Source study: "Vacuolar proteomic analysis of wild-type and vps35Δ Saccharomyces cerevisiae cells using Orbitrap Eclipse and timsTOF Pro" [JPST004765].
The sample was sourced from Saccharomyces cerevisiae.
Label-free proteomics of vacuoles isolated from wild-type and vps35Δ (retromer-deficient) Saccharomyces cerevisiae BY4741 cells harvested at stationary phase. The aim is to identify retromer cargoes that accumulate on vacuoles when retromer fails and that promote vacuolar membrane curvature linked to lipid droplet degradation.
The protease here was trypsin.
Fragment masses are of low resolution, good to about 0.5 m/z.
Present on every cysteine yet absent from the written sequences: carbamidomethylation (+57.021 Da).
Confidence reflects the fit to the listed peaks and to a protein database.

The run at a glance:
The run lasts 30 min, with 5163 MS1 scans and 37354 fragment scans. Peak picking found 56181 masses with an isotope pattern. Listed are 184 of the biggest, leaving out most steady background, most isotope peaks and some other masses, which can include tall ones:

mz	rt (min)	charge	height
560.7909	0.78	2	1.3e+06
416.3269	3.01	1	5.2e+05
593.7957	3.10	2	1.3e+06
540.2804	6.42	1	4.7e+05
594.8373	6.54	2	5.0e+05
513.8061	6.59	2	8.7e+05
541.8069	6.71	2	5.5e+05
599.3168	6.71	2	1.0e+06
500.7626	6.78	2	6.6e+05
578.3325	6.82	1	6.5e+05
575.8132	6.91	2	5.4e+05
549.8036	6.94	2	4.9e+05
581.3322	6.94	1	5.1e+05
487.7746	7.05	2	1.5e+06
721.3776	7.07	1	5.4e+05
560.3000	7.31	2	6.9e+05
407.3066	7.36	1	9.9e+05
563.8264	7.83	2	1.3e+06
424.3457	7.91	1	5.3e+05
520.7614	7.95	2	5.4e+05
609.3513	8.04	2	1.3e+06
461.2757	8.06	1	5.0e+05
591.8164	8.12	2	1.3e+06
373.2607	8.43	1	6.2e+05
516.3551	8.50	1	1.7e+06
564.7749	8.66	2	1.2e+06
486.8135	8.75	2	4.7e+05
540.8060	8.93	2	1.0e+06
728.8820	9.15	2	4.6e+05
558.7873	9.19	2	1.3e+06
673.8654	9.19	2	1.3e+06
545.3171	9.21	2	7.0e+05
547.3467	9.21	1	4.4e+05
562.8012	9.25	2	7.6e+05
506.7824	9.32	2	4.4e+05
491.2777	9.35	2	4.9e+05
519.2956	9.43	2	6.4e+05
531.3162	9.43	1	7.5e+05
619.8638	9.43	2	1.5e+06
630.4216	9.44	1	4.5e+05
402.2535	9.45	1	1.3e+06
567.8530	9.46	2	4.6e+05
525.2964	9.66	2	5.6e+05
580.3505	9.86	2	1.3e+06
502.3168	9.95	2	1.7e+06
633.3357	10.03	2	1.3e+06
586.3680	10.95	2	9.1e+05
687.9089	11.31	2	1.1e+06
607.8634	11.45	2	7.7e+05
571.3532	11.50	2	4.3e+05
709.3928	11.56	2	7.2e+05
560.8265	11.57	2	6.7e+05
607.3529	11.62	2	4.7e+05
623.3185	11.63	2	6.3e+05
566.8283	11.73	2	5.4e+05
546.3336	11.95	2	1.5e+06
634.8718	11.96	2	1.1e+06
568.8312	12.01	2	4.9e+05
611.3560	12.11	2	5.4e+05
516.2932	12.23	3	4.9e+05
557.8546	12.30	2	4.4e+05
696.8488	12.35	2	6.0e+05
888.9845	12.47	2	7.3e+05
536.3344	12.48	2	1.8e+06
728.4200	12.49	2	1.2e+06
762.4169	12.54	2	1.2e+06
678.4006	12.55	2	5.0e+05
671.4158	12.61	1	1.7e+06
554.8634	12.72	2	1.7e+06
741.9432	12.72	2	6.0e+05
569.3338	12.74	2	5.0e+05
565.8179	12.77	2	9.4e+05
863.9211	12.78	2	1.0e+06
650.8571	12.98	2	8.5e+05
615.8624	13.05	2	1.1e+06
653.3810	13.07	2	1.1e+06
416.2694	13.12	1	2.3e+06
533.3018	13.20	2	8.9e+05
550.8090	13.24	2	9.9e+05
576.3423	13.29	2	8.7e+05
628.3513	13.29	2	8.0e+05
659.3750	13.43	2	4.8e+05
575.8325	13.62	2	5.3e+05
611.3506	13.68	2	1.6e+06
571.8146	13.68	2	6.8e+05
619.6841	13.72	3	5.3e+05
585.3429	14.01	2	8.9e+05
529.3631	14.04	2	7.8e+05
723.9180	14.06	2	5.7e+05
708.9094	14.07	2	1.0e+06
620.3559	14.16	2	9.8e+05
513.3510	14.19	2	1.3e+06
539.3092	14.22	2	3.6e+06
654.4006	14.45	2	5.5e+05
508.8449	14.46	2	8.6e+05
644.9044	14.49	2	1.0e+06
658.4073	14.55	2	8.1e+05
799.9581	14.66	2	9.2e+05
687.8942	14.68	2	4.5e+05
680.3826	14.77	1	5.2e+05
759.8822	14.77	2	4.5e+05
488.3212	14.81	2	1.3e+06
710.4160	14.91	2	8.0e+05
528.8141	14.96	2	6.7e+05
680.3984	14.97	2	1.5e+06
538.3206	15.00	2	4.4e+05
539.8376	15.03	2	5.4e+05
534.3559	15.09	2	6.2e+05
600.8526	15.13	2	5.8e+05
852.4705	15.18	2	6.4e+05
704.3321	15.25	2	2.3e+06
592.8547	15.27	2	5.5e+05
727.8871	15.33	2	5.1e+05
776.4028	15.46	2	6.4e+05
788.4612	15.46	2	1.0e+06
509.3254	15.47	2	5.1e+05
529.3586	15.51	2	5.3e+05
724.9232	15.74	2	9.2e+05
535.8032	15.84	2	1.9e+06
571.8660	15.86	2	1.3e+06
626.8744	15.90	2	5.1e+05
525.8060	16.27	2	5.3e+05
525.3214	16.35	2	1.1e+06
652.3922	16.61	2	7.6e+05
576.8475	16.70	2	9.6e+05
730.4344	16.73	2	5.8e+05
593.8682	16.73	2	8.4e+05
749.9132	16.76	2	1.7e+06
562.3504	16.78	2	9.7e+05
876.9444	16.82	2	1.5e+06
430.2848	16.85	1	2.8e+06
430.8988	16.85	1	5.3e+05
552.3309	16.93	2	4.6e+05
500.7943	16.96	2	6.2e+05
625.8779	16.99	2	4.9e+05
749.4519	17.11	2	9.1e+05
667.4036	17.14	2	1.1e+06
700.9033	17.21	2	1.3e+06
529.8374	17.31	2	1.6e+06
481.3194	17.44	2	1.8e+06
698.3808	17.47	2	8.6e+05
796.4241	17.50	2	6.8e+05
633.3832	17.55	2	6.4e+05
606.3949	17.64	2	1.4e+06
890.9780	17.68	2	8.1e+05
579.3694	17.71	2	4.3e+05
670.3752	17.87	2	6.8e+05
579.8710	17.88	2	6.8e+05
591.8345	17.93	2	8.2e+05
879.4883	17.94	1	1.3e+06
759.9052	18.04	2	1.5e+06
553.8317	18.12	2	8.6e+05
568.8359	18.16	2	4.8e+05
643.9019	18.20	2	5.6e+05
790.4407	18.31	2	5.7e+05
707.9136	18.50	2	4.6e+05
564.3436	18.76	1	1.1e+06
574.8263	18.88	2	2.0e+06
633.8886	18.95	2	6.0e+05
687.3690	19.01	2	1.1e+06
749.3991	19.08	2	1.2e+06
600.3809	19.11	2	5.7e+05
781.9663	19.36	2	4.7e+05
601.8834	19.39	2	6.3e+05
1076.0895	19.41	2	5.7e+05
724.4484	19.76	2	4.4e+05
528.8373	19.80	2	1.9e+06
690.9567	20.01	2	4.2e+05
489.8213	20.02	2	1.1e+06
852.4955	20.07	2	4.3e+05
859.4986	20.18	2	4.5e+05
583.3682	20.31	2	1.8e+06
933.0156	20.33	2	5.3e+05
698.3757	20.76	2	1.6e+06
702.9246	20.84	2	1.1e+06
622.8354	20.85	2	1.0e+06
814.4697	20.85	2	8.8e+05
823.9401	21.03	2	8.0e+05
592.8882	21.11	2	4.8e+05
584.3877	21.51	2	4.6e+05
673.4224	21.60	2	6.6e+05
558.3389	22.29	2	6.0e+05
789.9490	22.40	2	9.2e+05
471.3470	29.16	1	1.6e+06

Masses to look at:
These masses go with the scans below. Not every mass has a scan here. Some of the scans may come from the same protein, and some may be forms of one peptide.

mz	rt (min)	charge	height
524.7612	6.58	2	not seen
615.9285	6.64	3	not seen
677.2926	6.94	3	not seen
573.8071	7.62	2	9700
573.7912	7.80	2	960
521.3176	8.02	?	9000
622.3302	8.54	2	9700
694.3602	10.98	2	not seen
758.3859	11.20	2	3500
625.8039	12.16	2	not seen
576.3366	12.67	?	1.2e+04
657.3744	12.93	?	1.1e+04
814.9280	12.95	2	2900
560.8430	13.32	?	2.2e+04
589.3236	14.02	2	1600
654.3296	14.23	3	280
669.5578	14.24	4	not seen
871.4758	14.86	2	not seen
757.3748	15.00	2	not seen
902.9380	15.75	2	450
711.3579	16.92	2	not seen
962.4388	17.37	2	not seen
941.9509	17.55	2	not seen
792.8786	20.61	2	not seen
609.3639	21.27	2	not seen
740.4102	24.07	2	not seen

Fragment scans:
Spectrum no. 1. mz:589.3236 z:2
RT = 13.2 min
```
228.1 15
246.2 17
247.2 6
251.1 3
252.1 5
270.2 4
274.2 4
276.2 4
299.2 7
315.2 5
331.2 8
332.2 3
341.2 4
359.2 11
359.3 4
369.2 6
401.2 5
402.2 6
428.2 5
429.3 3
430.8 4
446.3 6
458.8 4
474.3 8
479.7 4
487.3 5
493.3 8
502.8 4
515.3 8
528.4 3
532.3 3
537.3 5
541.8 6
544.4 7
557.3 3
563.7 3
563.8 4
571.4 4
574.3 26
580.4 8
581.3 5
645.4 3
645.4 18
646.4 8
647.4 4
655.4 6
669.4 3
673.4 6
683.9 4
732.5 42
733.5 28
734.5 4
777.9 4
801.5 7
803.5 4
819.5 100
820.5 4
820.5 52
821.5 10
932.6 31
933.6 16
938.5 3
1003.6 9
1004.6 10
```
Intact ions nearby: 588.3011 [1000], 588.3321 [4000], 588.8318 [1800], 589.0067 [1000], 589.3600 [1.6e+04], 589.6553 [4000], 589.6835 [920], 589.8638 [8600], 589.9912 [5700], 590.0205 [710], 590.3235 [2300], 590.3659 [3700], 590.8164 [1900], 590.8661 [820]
Annotated peaks:
ion	m/z
y4+	446.3
y8+	819.5
y9+	932.6
b3+	246.2
b4+	359.2
b5+	487.3
b6+	574.3
b7+	645.4
b8+	732.5
y4-H2O+	428.2
y5-H2O+	515.3
y7-H2O+	673.4
y8-H2O+	801.5
b3-H2O+	228.1
b4-H2O+	341.2
b6-NH3+	557.3
a11+	1003.6
b7+ M+1	646.4
y8+ M+1	820.5
y9+ M+1	933.6
Peptide: STGLKSASDALK (secure, 99%)
From: Small ribosomal subunit protein eS1A (RPS1A, P33442)

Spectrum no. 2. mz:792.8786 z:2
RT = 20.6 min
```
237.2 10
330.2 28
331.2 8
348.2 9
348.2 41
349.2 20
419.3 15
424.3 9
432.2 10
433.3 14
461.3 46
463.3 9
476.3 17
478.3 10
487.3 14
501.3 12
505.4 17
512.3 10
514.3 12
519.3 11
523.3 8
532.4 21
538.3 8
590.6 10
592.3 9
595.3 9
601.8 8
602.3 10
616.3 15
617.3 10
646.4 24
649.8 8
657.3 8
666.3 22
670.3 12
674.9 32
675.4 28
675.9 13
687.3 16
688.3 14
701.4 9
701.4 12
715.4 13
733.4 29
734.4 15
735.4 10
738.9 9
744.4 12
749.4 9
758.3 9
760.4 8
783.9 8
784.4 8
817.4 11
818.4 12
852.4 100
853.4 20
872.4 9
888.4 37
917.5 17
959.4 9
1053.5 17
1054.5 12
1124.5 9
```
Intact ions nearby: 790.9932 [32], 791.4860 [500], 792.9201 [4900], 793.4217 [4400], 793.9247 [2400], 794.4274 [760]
Annotated peaks:
ion	m/z
y2+	237.2
y8+	852.4
y11+	1053.5
y12+	1124.5
b3+	348.2
b4+	461.3
b5+	532.4
b7+	646.4
b8+	733.4
b10+	917.5
y4-H2O+	476.3
b3-H2O+	330.2
b5-H2O+	514.3
b8-H2O+	715.4
a4+	433.3
precursor-H2O++	783.9
b8+ M+1	734.4
y8+ M+1	853.4
y11+ M+1	1054.5
Peptide: FSIIAGGSPSSSQEAF (probable, 90%)
From: Vacuolar zinc transporter ZRC1 (ZRC1, P20107)

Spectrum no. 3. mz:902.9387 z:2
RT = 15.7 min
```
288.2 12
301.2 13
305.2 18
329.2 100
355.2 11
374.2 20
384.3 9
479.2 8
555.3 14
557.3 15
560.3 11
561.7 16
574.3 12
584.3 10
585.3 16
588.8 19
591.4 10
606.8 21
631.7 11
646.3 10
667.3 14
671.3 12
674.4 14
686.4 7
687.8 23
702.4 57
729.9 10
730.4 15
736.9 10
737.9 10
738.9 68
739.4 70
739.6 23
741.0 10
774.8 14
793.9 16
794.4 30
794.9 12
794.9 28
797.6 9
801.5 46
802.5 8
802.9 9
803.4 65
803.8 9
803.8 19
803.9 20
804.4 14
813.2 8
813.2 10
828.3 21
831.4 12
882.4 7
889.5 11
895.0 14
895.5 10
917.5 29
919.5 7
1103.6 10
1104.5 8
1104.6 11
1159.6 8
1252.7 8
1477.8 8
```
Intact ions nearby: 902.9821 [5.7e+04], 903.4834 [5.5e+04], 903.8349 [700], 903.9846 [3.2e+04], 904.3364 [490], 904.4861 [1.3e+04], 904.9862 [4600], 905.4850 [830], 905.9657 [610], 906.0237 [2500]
Annotated peaks:
ion	m/z
y2+	288.2
y5+	646.3
y8+	917.5
y10+	1103.6
y13++	738.9
y14++	802.9
b3+	329.2
b5+	555.3
b6+	702.4
b7+	801.5
b11+	1159.6
a3+	301.2
a6+	674.4
b7+ M+1	802.5
y10+ M+1	1104.5
Peptide: TVQPEFVSGDVNEDIR (secure, 99%)
From: Vacuolar zinc transporter ZRC1 (ZRC1, P20107)

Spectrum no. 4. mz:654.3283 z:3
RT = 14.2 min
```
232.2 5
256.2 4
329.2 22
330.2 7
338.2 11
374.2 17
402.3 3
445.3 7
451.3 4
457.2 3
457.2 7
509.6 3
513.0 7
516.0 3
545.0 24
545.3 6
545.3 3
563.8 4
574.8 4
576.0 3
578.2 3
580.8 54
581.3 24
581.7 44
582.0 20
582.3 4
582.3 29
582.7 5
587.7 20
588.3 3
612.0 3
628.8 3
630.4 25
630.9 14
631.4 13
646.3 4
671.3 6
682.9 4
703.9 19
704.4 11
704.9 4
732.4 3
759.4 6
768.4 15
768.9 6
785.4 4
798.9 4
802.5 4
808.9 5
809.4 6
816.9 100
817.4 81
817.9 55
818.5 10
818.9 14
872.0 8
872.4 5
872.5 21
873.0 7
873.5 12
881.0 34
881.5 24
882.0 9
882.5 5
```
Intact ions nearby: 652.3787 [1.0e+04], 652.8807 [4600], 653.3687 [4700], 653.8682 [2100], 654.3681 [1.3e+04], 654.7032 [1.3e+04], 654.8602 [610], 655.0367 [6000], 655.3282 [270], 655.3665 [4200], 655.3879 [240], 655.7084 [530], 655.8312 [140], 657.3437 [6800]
Compared with scan 3, the neutral mass is about 156.10 Da heavier. Recurring here: scan 3's b3+. Moved by the same mass, divided by the ion's charge: scan 3's y5+ to 802.5 (y6+ here), y13++ to 816.9 (y14++ here), y14++ to 881.0 (y15++ here).
Annotated peaks:
ion	m/z
y6+	802.5
y11++	630.4
y12++	703.9
y13++	768.4
y14++	816.9
y14+++	545.0
y15++	881.0
y15+++	587.7
b3+	329.2
Peptide: TVQPEFVSGDVNEDIRR (secure, 99%)
From: Vacuolar zinc transporter ZRC1 (ZRC1, P20107)

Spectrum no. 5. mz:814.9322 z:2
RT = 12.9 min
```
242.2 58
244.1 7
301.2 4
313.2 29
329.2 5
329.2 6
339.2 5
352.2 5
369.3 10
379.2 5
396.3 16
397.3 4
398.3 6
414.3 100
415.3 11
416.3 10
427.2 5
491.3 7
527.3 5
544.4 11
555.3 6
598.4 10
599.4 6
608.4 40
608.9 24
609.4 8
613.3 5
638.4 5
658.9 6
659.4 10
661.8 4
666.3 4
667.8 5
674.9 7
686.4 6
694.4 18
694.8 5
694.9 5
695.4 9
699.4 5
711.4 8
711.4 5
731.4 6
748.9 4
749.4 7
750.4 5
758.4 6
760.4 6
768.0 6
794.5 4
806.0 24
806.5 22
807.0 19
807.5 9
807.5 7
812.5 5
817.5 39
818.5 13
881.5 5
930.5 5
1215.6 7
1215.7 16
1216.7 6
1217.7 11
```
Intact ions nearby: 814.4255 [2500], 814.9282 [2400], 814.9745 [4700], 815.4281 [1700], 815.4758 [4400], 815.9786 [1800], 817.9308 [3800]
Annotated peaks:
ion	m/z
y3+	416.3
y4+	544.4
y5+	659.4
y7+	817.5
y8+	930.5
y11+	1215.7
y11++	608.4
y12++	658.9
y13++	694.4
y14++	758.4
b2+	242.2
b3+	313.2
b4+	414.3
b6+	598.4
b7+	699.4
b8+	812.5
y3-H2O+	398.3
y4-NH3+	527.3
b4-H2O+	396.3
b8-H2O+	794.5
b9-H2O+	881.5
precursor-H2O++	806.0
b4+ M+1	415.3
y7+ M+1	818.5
y11+ M+1	1216.7
Peptide: LQATPSTISADQIQR (secure, 99%)
From: Vacuolar zinc transporter ZRC1 (ZRC1, P20107)

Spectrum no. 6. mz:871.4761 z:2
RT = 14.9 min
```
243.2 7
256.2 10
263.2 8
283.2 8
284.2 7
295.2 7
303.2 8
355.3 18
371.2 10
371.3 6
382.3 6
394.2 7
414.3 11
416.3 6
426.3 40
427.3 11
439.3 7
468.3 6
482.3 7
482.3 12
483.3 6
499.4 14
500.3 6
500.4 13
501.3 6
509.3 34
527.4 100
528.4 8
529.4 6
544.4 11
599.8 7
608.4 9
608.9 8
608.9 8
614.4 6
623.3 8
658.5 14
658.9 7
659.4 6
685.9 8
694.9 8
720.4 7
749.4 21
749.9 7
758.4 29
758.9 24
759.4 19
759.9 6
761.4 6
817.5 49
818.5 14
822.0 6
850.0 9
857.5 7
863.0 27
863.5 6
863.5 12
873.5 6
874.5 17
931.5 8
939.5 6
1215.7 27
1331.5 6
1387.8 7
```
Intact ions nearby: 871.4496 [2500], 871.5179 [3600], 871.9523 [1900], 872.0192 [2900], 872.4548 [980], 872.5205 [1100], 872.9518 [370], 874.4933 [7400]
Relative to scan 5, this peptide measures about 113.09 Da heavier. Shared peaks include that scan's y3+, y4+, y5+, y7+, y11+, y11++, y12++ and y14++. Moved by the same mass: that scan's b2+ to 355.3 (b3+ here), b3+ to 426.3 (b4+ here), b4+ to 527.4 (b5+ here).
Annotated peaks:
ion	m/z
y2+	303.2
y3+	416.3
y4+	544.4
y5+	659.4
y7+	817.5
y11+	1215.7
y11++	608.4
y12++	658.9
y13+	1387.8
y14++	758.4
b3+	355.3
b4+	426.3
b5+	527.4
y14-H2O++	749.4
b5-H2O+	509.3
a5+	499.4
b4+ M+1	427.3
b5+ M+1	528.4
y7+ M+1	818.5
Peptide: LLQATPSTISADQIQR (secure, 99%)
From: Vacuolar zinc transporter ZRC1 (ZRC1, P20107)

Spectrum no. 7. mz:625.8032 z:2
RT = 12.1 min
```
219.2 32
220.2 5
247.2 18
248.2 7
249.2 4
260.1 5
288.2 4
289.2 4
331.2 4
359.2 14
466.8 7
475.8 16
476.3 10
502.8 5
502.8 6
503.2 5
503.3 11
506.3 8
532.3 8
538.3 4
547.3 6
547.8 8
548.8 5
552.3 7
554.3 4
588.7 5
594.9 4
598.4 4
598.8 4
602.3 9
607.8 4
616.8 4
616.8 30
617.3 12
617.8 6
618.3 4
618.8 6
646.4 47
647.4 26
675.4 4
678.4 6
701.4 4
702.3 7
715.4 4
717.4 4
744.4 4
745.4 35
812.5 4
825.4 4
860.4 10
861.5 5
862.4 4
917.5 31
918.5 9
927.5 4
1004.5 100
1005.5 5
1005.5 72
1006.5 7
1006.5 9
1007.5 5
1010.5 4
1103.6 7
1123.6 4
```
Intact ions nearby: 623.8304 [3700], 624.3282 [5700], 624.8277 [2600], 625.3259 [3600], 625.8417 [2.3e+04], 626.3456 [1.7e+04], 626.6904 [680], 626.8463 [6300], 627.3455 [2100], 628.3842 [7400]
Against scan 3, this peptide measures about 554.27 Da lighter. Shared peaks include scan 3's y2+, y5+, y8+ and y10+. Shifted by that mass: that scan's b7+ to 247.2 (b2+ here).
Annotated peaks:
ion	m/z
y2+	288.2
y4+	532.3
y5+	646.4
y6+	745.4
y7+	860.4
y8+	917.5
y9+	1004.5
y9++	502.8
y10+	1103.6
y10++	552.3
b2+	247.2
b5+	506.3
b7-H2O+	701.4
b7-NH3+	702.3
a2+	219.2
precursor-H2O++	616.8
y7+ M+1	861.5
y8+ M+1	918.5
y9+ M+1	1005.5
Peptide: FVSGDVNEDIR (secure, 99%)
From: Vacuolar zinc transporter ZRC1 (ZRC1, P20107)

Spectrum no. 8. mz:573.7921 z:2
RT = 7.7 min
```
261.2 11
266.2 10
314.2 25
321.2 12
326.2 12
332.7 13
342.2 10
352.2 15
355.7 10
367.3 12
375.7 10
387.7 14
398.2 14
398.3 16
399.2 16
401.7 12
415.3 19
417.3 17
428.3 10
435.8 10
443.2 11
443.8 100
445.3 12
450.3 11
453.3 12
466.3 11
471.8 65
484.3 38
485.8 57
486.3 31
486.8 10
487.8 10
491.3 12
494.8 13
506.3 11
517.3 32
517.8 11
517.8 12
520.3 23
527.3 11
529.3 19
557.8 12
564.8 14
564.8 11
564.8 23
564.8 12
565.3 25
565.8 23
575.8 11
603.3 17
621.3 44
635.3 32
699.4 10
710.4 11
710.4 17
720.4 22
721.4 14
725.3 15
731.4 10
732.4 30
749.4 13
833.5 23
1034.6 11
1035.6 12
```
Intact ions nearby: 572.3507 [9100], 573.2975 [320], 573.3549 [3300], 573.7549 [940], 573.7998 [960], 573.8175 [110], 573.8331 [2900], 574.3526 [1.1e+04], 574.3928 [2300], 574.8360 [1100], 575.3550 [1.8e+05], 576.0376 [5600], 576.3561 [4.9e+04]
Annotated peaks:
ion	m/z
y3+	314.2
y5+	484.3
y6+	621.3
y7+	749.4
y8++	443.8
y9++	517.3
b2+	261.2
b3+	398.3
b6+	720.4
b7+	833.5
b8++	485.8
y5-H2O+	466.3
y6-H2O+	603.3
y7-H2O+	731.4
y7-NH3+	732.4
precursor-H2O++	564.8
Peptide: IFHQHGIHSA (secure, 99%)
From: Vacuolar zinc transporter ZRC1 (ZRC1, P20107)

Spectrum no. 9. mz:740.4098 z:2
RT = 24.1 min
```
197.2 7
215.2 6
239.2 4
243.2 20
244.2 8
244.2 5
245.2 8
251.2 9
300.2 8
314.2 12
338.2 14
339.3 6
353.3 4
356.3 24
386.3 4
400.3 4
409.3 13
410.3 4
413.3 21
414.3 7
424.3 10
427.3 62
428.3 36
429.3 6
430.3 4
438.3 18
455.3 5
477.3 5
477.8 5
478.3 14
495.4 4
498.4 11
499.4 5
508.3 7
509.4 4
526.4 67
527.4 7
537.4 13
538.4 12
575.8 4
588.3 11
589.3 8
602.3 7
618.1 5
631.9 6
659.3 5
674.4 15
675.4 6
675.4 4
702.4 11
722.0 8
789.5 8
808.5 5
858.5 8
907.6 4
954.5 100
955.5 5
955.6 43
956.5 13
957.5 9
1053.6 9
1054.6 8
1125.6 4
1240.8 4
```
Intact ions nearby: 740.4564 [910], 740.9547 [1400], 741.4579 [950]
Annotated peaks:
ion	m/z
y5+	588.3
y9+	954.5
y9++	477.8
y10+	1053.6
b2+	243.2
b3+	356.3
b4+	427.3
b5+	526.4
b3-H2O+	338.2
b4-H2O+	409.3
b5-H2O+	508.3
a2+	215.2
a5+	498.4
y9+ M+1	955.5
Peptide: EILAVPGVIAVHDF (secure, 99%)
From: Vacuolar zinc transporter ZRC1 (ZRC1, P20107)

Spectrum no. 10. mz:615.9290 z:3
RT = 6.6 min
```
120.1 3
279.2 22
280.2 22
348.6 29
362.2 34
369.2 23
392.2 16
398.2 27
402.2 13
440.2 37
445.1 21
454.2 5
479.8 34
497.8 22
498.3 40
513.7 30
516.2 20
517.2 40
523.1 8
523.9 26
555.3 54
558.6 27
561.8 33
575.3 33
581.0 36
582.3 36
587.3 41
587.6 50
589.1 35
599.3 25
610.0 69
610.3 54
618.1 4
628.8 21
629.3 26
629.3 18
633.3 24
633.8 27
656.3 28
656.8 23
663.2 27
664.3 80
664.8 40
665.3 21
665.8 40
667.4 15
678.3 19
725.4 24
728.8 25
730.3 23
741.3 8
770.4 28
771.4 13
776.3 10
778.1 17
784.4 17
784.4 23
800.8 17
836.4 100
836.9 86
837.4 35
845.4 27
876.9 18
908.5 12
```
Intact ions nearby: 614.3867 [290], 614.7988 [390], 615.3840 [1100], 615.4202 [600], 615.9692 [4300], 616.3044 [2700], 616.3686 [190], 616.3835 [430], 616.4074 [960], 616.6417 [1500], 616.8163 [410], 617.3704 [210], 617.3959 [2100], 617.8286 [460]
Annotated peaks:
ion	m/z
y3+	369.2
y4+	498.3
y5+	599.3
y7+	770.4
y8++	454.2
y9++	497.8
y10++	555.3
y11++	628.8
y12++	664.3
y13++	728.8
y16+++	587.3
b14-H2O++	730.3
y15++ or b16++	836.4
precursor-H2O+++	610.0
F immonium	120.1
y7+ M+1	771.4
Peptide: SSSQEAFDSHGNTEHGR (secure, 99%)
From: Vacuolar zinc transporter ZRC1 (ZRC1, P20107)

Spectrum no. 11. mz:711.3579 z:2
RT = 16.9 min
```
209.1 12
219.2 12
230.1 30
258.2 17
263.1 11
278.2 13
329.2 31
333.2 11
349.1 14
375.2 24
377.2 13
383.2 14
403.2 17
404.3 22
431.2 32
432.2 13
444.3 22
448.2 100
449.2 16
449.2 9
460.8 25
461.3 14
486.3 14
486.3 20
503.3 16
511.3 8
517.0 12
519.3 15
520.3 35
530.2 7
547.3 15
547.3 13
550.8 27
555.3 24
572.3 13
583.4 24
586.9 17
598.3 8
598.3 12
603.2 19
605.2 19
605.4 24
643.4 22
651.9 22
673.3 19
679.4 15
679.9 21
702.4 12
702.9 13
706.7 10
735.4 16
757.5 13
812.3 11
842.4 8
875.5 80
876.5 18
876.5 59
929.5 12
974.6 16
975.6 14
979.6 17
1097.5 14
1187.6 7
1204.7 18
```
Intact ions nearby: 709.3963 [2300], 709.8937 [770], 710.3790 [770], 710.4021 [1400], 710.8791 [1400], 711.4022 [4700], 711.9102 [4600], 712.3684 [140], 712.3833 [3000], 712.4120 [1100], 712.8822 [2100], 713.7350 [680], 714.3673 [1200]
Annotated peaks:
ion	m/z
y4+	404.3
y5+	461.3
y9+	875.5
y10+	974.6
b2+	219.2
b3+	333.2
b4+	448.2
b5+	547.3
b7+	757.5
b12+	1204.7
y5-NH3+	444.3
b4-NH3+	431.2
b5-NH3+	530.2
b12-NH3+	1187.6
a5+	519.3
precursor-H2O++	702.4
b4-NH3+ M+1	432.2
b4+ M+1	449.2
y9+ M+1	876.5
Peptide: AM(ox)NDVPLGFGVSAK (secure, 99%)
From: 60S ribosome subunit biogenesis protein NIP7 (NIP7, Q08962)

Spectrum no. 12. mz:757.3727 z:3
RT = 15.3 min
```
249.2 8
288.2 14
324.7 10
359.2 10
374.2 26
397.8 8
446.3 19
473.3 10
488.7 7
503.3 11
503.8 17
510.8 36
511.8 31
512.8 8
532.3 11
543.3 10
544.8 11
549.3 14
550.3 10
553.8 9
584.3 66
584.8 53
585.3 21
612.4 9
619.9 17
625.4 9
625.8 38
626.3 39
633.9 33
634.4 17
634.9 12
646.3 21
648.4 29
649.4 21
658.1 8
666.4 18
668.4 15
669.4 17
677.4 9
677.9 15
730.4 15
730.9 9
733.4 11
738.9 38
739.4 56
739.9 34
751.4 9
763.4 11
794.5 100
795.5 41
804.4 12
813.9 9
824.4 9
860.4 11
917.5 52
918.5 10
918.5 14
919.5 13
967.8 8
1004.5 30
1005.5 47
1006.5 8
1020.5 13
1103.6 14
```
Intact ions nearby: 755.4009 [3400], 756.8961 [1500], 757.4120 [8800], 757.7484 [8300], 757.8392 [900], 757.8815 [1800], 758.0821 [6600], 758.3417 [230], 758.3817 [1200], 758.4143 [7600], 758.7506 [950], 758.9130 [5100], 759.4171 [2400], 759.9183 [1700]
Against scan 3, this peptide measures about 465.23 Da heavier. The peaks in common include scan 3's y2+, y5+, y8+, y10+ and y13++. Shifted by that mass: that scan's b3+ to 794.5 (b8+ here), b5+ to 1020.5 (b10+ here).
Annotated peaks:
ion	m/z
y2+	288.2
y4+	532.3
y5+	646.3
y7+	860.4
y8+	917.5
y9+	1004.5
y10+	1103.6
y11++	625.8
y13++	738.9
b7+	666.4
b8+	794.5
b8++	397.8
b9++	446.3
b10+	1020.5
b10++	510.8
b11++	584.3
b12++	633.9
b13++	677.4
b15++	763.4
b6-H2O+	549.3
b7-H2O+	648.4
b13-H2O++	668.4
precursor-H2O+++	751.4
b8+ M+1	795.5
y8+ M+1	918.5
Peptide: GIHSATVQPEFVSGDVNEDIR (secure, 99%)
From: Vacuolar zinc transporter ZRC1 (ZRC1, P20107)

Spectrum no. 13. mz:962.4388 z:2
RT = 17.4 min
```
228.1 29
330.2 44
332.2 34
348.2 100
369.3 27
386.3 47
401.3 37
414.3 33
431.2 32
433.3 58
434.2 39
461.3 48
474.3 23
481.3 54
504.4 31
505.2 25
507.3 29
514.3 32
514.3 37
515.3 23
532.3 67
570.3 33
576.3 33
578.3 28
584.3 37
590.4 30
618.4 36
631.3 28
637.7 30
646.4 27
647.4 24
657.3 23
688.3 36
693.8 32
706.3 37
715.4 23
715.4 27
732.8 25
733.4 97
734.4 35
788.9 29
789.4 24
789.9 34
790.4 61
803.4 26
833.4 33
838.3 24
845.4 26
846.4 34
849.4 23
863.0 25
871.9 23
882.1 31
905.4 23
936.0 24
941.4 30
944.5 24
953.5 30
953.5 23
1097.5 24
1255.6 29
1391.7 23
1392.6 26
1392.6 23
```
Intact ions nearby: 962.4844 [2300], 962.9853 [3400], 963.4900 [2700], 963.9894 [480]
Relative to scan 2, the neutral mass is about 339.12 Da heavier. Shared peaks include that scan's b3+, b4+, b5+, b7+ and b8+. Shifted by that mass: scan 2's y2+ to 576.3 (y5+ here), y11+ to 1392.6 (y14+ here).
Annotated peaks:
ion	m/z
y4+	505.2
y5+	576.3
y7+	833.4
y14+	1392.6
y16++	788.9
y17++	845.4
b3+	348.2
b4+	461.3
b5+	532.3
b7+	646.4
b8+	733.4
b3-H2O+	330.2
b5-H2O+	514.3
b8-H2O+	715.4
a4+	433.3
a7+	618.4
a15+	1391.7
y9++ or a5+	504.4
precursor-H2O++	953.5
b8+ M+1	734.4
Peptide: FSIIAGGSPSSSQEAFDSH (secure, 99%)
From: Vacuolar zinc transporter ZRC1 (ZRC1, P20107)

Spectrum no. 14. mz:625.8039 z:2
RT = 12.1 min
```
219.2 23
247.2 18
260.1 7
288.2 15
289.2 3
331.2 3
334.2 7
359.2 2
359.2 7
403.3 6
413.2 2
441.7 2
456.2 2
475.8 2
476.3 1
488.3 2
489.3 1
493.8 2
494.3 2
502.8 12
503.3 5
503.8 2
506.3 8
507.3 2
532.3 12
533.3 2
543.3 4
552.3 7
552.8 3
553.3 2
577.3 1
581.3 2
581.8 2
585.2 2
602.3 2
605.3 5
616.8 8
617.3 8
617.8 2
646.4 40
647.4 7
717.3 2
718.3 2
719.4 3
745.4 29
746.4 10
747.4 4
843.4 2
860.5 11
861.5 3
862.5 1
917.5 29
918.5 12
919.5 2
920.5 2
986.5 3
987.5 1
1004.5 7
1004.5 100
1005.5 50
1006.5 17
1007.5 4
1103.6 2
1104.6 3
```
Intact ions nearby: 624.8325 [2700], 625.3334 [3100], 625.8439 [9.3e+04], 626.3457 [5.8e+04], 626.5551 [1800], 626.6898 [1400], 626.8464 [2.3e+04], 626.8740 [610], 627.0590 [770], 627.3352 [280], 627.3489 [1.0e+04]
Same precursor as scan 7 and at about the same time. Recurring here: scan 7's y4+, y5+, y6+, y7+, y8+, y9+, y9++ and y10++.
Annotated peaks:
ion	m/z
y2+	288.2
y3+	403.3
y4+	532.3
y5+	646.4
y6+	745.4
y7+	860.5
y8+	917.5
y9+	1004.5
y9++	502.8
y10++	552.3
b2+	247.2
b3+	334.2
b5+	506.3
b6+	605.3
b7+	719.4
y9-H2O+	986.5
y10-H2O++	543.3
b5-H2O+	488.3
a2+	219.2
precursor-H2O++	616.8
b5+ M+1	507.3
y4+ M+1	533.3
y5+ M+1	647.4
y6+ M+1	746.4
y7+ M+1	861.5
y8+ M+1	918.5
y9+ M+1	1005.5
Peptide: FVSGDVNEDIR (secure, 99%)
From: Vacuolar zinc transporter ZRC1 (ZRC1, P20107)

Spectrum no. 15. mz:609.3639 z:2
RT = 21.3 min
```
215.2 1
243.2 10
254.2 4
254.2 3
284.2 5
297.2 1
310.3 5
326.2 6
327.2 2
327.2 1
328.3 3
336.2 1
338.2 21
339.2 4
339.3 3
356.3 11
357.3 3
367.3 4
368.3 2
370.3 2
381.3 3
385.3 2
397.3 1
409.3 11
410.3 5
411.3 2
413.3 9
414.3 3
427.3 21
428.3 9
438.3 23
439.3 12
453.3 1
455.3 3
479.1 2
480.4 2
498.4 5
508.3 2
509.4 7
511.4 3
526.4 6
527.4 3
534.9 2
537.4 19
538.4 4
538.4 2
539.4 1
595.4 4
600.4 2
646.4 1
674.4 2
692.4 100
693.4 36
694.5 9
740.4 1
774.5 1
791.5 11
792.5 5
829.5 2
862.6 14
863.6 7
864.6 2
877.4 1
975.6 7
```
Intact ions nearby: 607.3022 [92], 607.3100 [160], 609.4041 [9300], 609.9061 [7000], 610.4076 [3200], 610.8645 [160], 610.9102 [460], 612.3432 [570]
Relative to scan 9, this peptide measures about 262.09 Da lighter. Shared peaks include scan 9's b2+, b3+, b4+ and b5+. Moved by the same mass: that scan's y5+ to 326.2 (y3+ here), y9+ to 692.4 (y7+ here), y10+ to 791.5 (y8+ here).
Annotated peaks:
ion	m/z
y3+	326.2
y4+	439.3
y5+	538.4
y7+	692.4
y8+	791.5
y9+	862.6
y10+	975.6
b2+	243.2
b3+	356.3
b4+	427.3
b5+	526.4
b3-H2O+	338.2
b4-H2O+	409.3
a3+	328.3
a5+	498.4
b3+ M+1	357.3
y7+ M+1	693.4
y8+ M+1	792.5
y9+ M+1	863.6
Peptide: EILAVPGVIAVH (secure, 99%)
From: Vacuolar zinc transporter ZRC1 (ZRC1, P20107)

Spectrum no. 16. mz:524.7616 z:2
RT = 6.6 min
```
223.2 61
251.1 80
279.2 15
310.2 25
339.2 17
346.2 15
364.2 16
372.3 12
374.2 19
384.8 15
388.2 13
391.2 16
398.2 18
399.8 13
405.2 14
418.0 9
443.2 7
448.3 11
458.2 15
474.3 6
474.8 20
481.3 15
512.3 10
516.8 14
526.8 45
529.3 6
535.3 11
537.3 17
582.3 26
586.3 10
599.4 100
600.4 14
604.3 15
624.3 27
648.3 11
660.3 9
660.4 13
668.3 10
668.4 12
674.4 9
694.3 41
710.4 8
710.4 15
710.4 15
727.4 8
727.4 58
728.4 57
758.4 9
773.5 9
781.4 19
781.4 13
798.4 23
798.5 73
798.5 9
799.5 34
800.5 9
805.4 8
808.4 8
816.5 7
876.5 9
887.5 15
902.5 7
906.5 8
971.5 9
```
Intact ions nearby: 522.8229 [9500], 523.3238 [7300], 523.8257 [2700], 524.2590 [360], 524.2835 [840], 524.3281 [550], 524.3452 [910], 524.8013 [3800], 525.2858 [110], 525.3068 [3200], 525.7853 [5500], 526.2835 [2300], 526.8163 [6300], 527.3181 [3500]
Annotated peaks:
ion	m/z
y4+	512.3
y5+	599.4
y6+	727.4
y6++	364.2
y7+	798.5
y7++	399.8
y8++	481.3
b2+	251.1
b5+	537.3
b6+	624.3
y5-NH3+	582.3
y6-NH3+	710.4
y7-NH3+	781.4
a2+	223.2
y5+ M+1	600.4
Peptide: SYAQSSHIR (secure, 99%)
From: Small ribosomal subunit protein eS1A (RPS1A, P33442) (or a close relative)

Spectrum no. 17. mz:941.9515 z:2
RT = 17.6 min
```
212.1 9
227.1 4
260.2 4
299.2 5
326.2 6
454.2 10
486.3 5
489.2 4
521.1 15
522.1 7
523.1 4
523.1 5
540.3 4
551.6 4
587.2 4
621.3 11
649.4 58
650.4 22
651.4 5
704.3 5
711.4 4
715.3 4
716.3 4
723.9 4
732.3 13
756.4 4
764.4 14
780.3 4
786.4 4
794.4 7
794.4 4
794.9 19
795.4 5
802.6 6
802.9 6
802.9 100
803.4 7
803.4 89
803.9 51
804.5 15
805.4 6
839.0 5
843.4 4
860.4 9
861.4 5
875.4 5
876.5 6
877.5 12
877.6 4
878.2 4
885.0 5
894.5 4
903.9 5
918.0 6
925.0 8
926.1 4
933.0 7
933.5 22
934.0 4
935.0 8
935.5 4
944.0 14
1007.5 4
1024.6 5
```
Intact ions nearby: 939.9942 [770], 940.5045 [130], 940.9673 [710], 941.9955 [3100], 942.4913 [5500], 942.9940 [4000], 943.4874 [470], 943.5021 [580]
Annotated peaks:
ion	m/z
y2+	260.2
y5+	649.4
y7+	876.5
y13++	802.9
b6+	732.3
b7+	860.4
b8+	1007.5
b5-NH3+	587.2
b6-NH3+	715.3
b7-NH3+	843.4
a6+	704.3
y5+ M+1	650.4
b7+ M+1	861.4
Peptide: YDPNNQQFLNPEYIK (probable, 90%)
From: Protein transport protein TIP20 (TIP20, P33891)

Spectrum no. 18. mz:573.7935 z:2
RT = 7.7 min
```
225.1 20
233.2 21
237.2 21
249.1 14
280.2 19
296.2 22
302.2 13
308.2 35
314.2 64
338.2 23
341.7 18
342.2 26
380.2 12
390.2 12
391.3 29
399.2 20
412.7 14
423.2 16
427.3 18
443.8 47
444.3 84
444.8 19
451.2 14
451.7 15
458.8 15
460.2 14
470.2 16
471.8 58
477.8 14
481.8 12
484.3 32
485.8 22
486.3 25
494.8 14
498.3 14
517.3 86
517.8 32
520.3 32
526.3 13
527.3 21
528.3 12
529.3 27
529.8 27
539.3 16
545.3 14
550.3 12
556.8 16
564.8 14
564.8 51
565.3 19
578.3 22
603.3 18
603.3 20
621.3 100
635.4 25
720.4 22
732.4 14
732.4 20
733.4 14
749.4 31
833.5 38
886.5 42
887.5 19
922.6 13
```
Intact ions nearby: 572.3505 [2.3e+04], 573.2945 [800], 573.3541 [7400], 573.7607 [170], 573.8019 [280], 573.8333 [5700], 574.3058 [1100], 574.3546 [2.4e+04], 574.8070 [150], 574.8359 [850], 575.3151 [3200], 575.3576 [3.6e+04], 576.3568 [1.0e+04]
Same precursor as scan 8 and at about the same time. Shared peaks include that scan's b6+, b7+, y3+, y5+, y6+, y7+, y8++ and y9++.
Annotated peaks:
ion	m/z
y3+	314.2
y4+	427.3
y5+	484.3
y6+	621.3
y7+	749.4
y8+	886.5
y8++	443.8
y9++	517.3
b4+	526.3
b6+	720.4
b7+	833.5
y3-H2O+	296.2
y6-H2O+	603.3
y7-NH3+	732.4
b3-H2O+	380.2
a2+	233.2
a4+	498.3
precursor-H2O++	564.8
y8+ M+1	887.5
Peptide: IFHQHGIHSA (secure, 99%)
From: Vacuolar zinc transporter ZRC1 (ZRC1, P20107)

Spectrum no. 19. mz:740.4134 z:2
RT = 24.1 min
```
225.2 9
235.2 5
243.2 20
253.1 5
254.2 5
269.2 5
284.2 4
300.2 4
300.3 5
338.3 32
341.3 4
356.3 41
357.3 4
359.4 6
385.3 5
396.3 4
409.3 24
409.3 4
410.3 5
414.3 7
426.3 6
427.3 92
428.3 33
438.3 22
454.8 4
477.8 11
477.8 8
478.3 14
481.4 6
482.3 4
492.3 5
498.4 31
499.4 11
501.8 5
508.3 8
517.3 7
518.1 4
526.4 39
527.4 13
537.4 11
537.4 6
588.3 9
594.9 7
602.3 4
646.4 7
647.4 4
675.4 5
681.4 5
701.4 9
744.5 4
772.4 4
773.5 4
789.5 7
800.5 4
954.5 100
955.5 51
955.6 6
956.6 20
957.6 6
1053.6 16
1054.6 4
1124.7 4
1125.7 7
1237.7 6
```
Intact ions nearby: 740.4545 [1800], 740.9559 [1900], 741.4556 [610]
Same precursor as scan 9 and at about the same time. The peaks in common include scan 9's b2+, b3+, b4+, b5+, y5+, y9+, y9++ and y10+.
Annotated peaks:
ion	m/z
y4+	517.3
y5+	588.3
y6+	701.4
y7+	800.5
y9+	954.5
y9++	477.8
y10+	1053.6
y11+	1124.7
y12+	1237.7
b2+	243.2
b3+	356.3
b4+	427.3
b5+	526.4
b2-H2O+	225.2
b3-H2O+	338.3
b4-H2O+	409.3
b5-H2O+	508.3
a5+	498.4
b3+ M+1	357.3
b4+ M+1	428.3
y9+ M+1	955.5
y10+ M+1	1054.6
Peptide: EILAVPGVIAVHDF (secure, 99%)
From: Vacuolar zinc transporter ZRC1 (ZRC1, P20107)

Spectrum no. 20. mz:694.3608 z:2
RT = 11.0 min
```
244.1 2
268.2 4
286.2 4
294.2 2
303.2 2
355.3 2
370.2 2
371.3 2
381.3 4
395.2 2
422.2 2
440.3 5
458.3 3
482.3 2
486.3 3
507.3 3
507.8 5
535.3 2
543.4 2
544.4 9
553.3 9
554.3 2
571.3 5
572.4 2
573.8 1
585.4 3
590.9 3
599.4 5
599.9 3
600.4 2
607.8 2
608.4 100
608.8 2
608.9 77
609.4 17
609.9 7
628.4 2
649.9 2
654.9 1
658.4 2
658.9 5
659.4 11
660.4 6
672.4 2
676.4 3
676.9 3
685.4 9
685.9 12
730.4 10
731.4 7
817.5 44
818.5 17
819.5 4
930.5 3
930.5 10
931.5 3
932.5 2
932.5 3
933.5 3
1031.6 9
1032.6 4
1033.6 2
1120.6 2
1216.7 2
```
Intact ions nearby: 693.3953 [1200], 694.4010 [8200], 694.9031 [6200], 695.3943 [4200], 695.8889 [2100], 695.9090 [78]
Relative to scan 5, the neutral mass is about 241.14 Da lighter. The peaks in common include that scan's y4+, y5+, y7+, y8+, y11++ and y12++. Moved by the same mass: scan 5's b7+ to 458.3 (b5+ here), b8+ to 571.3 (b6+ here).
Annotated peaks:
ion	m/z
y2+	303.2
y4+	544.4
y5+	659.4
y6+	730.4
y7+	817.5
y8+	930.5
y9+	1031.6
y11++	608.4
y12++	658.9
b5+	458.3
b6+	571.3
b7+	658.4
y2-NH3+	286.2
y9-H2O++	507.3
y11-H2O++	599.4
b5-H2O+	440.3
b6-H2O+	553.3
precursor-H2O++	685.4
b6+ M+1	572.4
y5+ M+1	660.4
y7+ M+1	818.5
y8+ M+1	931.5
y9+ M+1	1032.6
Peptide: ATPSTISADQIQR (secure, 99%)
From: Vacuolar zinc transporter ZRC1 (ZRC1, P20107)

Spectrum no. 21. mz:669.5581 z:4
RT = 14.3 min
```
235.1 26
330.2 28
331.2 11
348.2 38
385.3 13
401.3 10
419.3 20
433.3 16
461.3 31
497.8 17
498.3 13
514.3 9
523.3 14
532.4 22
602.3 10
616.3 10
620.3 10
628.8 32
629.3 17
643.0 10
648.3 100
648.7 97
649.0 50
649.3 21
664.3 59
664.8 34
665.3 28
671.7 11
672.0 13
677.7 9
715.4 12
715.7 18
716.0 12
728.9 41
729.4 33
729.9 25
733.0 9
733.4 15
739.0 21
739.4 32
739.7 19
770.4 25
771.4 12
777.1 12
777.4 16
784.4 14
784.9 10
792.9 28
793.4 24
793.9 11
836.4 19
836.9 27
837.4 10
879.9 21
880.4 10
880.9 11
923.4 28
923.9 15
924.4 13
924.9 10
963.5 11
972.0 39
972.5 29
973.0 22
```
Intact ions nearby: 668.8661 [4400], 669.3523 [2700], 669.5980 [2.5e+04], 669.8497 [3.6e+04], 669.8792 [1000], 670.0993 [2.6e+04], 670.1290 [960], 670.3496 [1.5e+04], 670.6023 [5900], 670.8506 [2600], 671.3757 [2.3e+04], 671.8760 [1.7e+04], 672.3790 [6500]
Against scan 13, the neutral mass is about 751.34 Da heavier. The peaks in common include that scan's b3+, b4+, b5+ and b8+.
Annotated peaks:
ion	m/z
y4+	498.3
y7+	770.4
y9++	497.8
y11++	628.8
y12++	664.3
y13++	728.9
y14++	792.9
y15++	836.4
y16++	879.9
y17++	923.4
y18++	972.0
y18+++	648.3
y22+++	739.4
b2+	235.1
b3+	348.2
b4+	461.3
b5+	532.4
b8+	733.4
b3-H2O+	330.2
b5-H2O+	514.3
a4+	433.3
b8-H2O+ or y21+++	715.4
y7+ M+1	771.4
Peptide: FSIIAGGSPSSSQEAFDSHGNTEHGR (secure, 99%)
From: Vacuolar zinc transporter ZRC1 (ZRC1, P20107)

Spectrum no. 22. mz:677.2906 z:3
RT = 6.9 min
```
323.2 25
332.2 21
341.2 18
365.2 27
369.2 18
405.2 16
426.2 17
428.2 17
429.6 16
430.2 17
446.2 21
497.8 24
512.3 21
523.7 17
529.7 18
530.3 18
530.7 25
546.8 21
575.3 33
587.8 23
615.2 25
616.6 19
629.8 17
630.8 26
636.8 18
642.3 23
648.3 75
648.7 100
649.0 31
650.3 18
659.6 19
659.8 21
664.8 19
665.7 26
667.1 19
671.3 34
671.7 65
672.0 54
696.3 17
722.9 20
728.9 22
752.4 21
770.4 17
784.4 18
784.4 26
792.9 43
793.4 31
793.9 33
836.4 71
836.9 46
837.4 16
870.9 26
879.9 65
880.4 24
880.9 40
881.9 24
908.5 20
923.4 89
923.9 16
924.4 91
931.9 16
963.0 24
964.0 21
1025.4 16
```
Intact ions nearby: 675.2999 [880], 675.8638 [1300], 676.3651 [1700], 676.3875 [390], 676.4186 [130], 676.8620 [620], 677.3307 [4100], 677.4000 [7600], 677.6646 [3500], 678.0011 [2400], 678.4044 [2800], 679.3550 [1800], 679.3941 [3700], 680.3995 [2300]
Relative to scan 10, the neutral mass is about 184.08 Da heavier. The peaks in common include that scan's y3+, y7+, y9++ and y13++. Moved by the same mass, divided by the ion's charge: scan 10's y16+++ to 648.7 (y18+++ here).
Annotated peaks:
ion	m/z
y3+	369.2
y7+	770.4
y9++	497.8
y13++	728.9
y14++	792.9
y15++	836.4
y16++	879.9
y17++	923.4
y18+++	648.7
b5+	446.2
b12++	630.8
b13++	659.6
y6-NH3+	696.3
y7-H2O+	752.4
b4-H2O+	341.2
b5-H2O+	428.2
precursor-H2O+++	671.7
Peptide: SPSSSQEAFDSHGNTEHGR (secure, 99%)
From: Vacuolar zinc transporter ZRC1 (ZRC1, P20107)

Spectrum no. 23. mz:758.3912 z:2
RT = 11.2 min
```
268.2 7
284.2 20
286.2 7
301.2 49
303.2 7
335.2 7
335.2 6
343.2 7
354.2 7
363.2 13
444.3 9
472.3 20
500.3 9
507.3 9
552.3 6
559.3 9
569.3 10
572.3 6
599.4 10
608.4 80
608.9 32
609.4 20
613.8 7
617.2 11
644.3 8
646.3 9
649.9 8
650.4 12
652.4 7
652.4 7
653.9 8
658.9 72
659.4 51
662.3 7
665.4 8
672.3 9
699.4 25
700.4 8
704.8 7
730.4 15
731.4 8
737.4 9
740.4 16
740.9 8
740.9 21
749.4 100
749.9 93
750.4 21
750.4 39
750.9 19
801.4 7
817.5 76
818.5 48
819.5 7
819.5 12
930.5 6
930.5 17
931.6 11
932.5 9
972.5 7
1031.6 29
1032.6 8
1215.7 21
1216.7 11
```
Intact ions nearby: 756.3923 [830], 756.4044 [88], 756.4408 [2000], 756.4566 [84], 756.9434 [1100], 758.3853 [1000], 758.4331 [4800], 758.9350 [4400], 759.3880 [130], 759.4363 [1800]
Compared with scan 5, this peptide measures about 113.08 Da lighter. Recurring here: that scan's y5+, y7+, y8+, y11+, y11++ and y12++. Moved by the same mass: that scan's b4+ to 301.2 (b3+ here), b8+ to 699.4 (b7+ here), y3+ to 303.2 (y2+ here).
Annotated peaks:
ion	m/z
y2+	303.2
y5+	659.4
y6+	730.4
y7+	817.5
y8+	930.5
y9+	1031.6
y11+	1215.7
y11++	608.4
y12++	658.9
b3+	301.2
b7+	699.4
b10+	972.5
y2-NH3+	286.2
y9-H2O++	507.3
y11-H2O++	599.4
y12-H2O++	649.9
b3-NH3+	284.2
b6-NH3+	569.3
precursor-H2O++	749.4
b7+ M+1	700.4
y6+ M+1	731.4
y7+ M+1	818.5
y8+ M+1	931.6
y9+ M+1	1032.6
y11+ M+1	1216.7
Peptide: QATPSTISADQIQR (secure, 99%)
From: Vacuolar zinc transporter ZRC1 (ZRC1, P20107)

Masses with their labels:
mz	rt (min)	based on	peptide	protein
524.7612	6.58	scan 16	SYAQSSHIR	RPS1A (or a close relative)
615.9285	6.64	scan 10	SSSQEAFDSHGNTEHGR	ZRC1
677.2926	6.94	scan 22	SPSSSQEAFDSHGNTEHGR	ZRC1
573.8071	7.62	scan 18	IFHQHGIHSA	ZRC1
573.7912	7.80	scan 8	IFHQHGIHSA	ZRC1
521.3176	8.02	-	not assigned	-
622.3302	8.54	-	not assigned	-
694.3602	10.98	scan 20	ATPSTISADQIQR	ZRC1
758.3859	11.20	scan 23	QATPSTISADQIQR	ZRC1
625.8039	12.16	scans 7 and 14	FVSGDVNEDIR	ZRC1
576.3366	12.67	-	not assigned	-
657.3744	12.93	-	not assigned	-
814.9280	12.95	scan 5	LQATPSTISADQIQR	ZRC1
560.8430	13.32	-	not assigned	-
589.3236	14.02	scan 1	STGLKSASDALK	RPS1A
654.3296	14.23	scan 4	TVQPEFVSGDVNEDIRR	ZRC1
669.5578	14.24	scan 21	FSIIAGGSPSSSQEAFDSHGNTEHGR	ZRC1
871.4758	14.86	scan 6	LLQATPSTISADQIQR	ZRC1
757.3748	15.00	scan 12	GIHSATVQPEFVSGDVNEDIR	ZRC1
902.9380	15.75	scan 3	TVQPEFVSGDVNEDIR	ZRC1
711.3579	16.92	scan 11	AM(ox)NDVPLGFGVSAK	NIP7
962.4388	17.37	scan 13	FSIIAGGSPSSSQEAFDSH	ZRC1
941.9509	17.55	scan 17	YDPNNQQFLNPEYIK	TIP20
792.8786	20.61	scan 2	FSIIAGGSPSSSQEAF	ZRC1
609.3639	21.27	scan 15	EILAVPGVIAVH	ZRC1
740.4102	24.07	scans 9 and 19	EILAVPGVIAVHDF	ZRC1

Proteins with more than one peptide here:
- Scans 1 and 16: 2 peptides of Small ribosomal subunit protein eS1A (RPS1A, P33442). These scans cover residues 51-62 and 154-162 of its 255 residues. 1 of the peptides could also come from a close relative.
- Scans 2, 3, 4, 5, 6, 7, 8, 9, 10, 12, 13, 14, 15, 18, 19, 20, 21, 22 and 23: 16 peptides of Vacuolar zinc transporter ZRC1 (ZRC1, P20107). These scans cover residues 294-323, 358-384 and 386-411 of its 442 residues.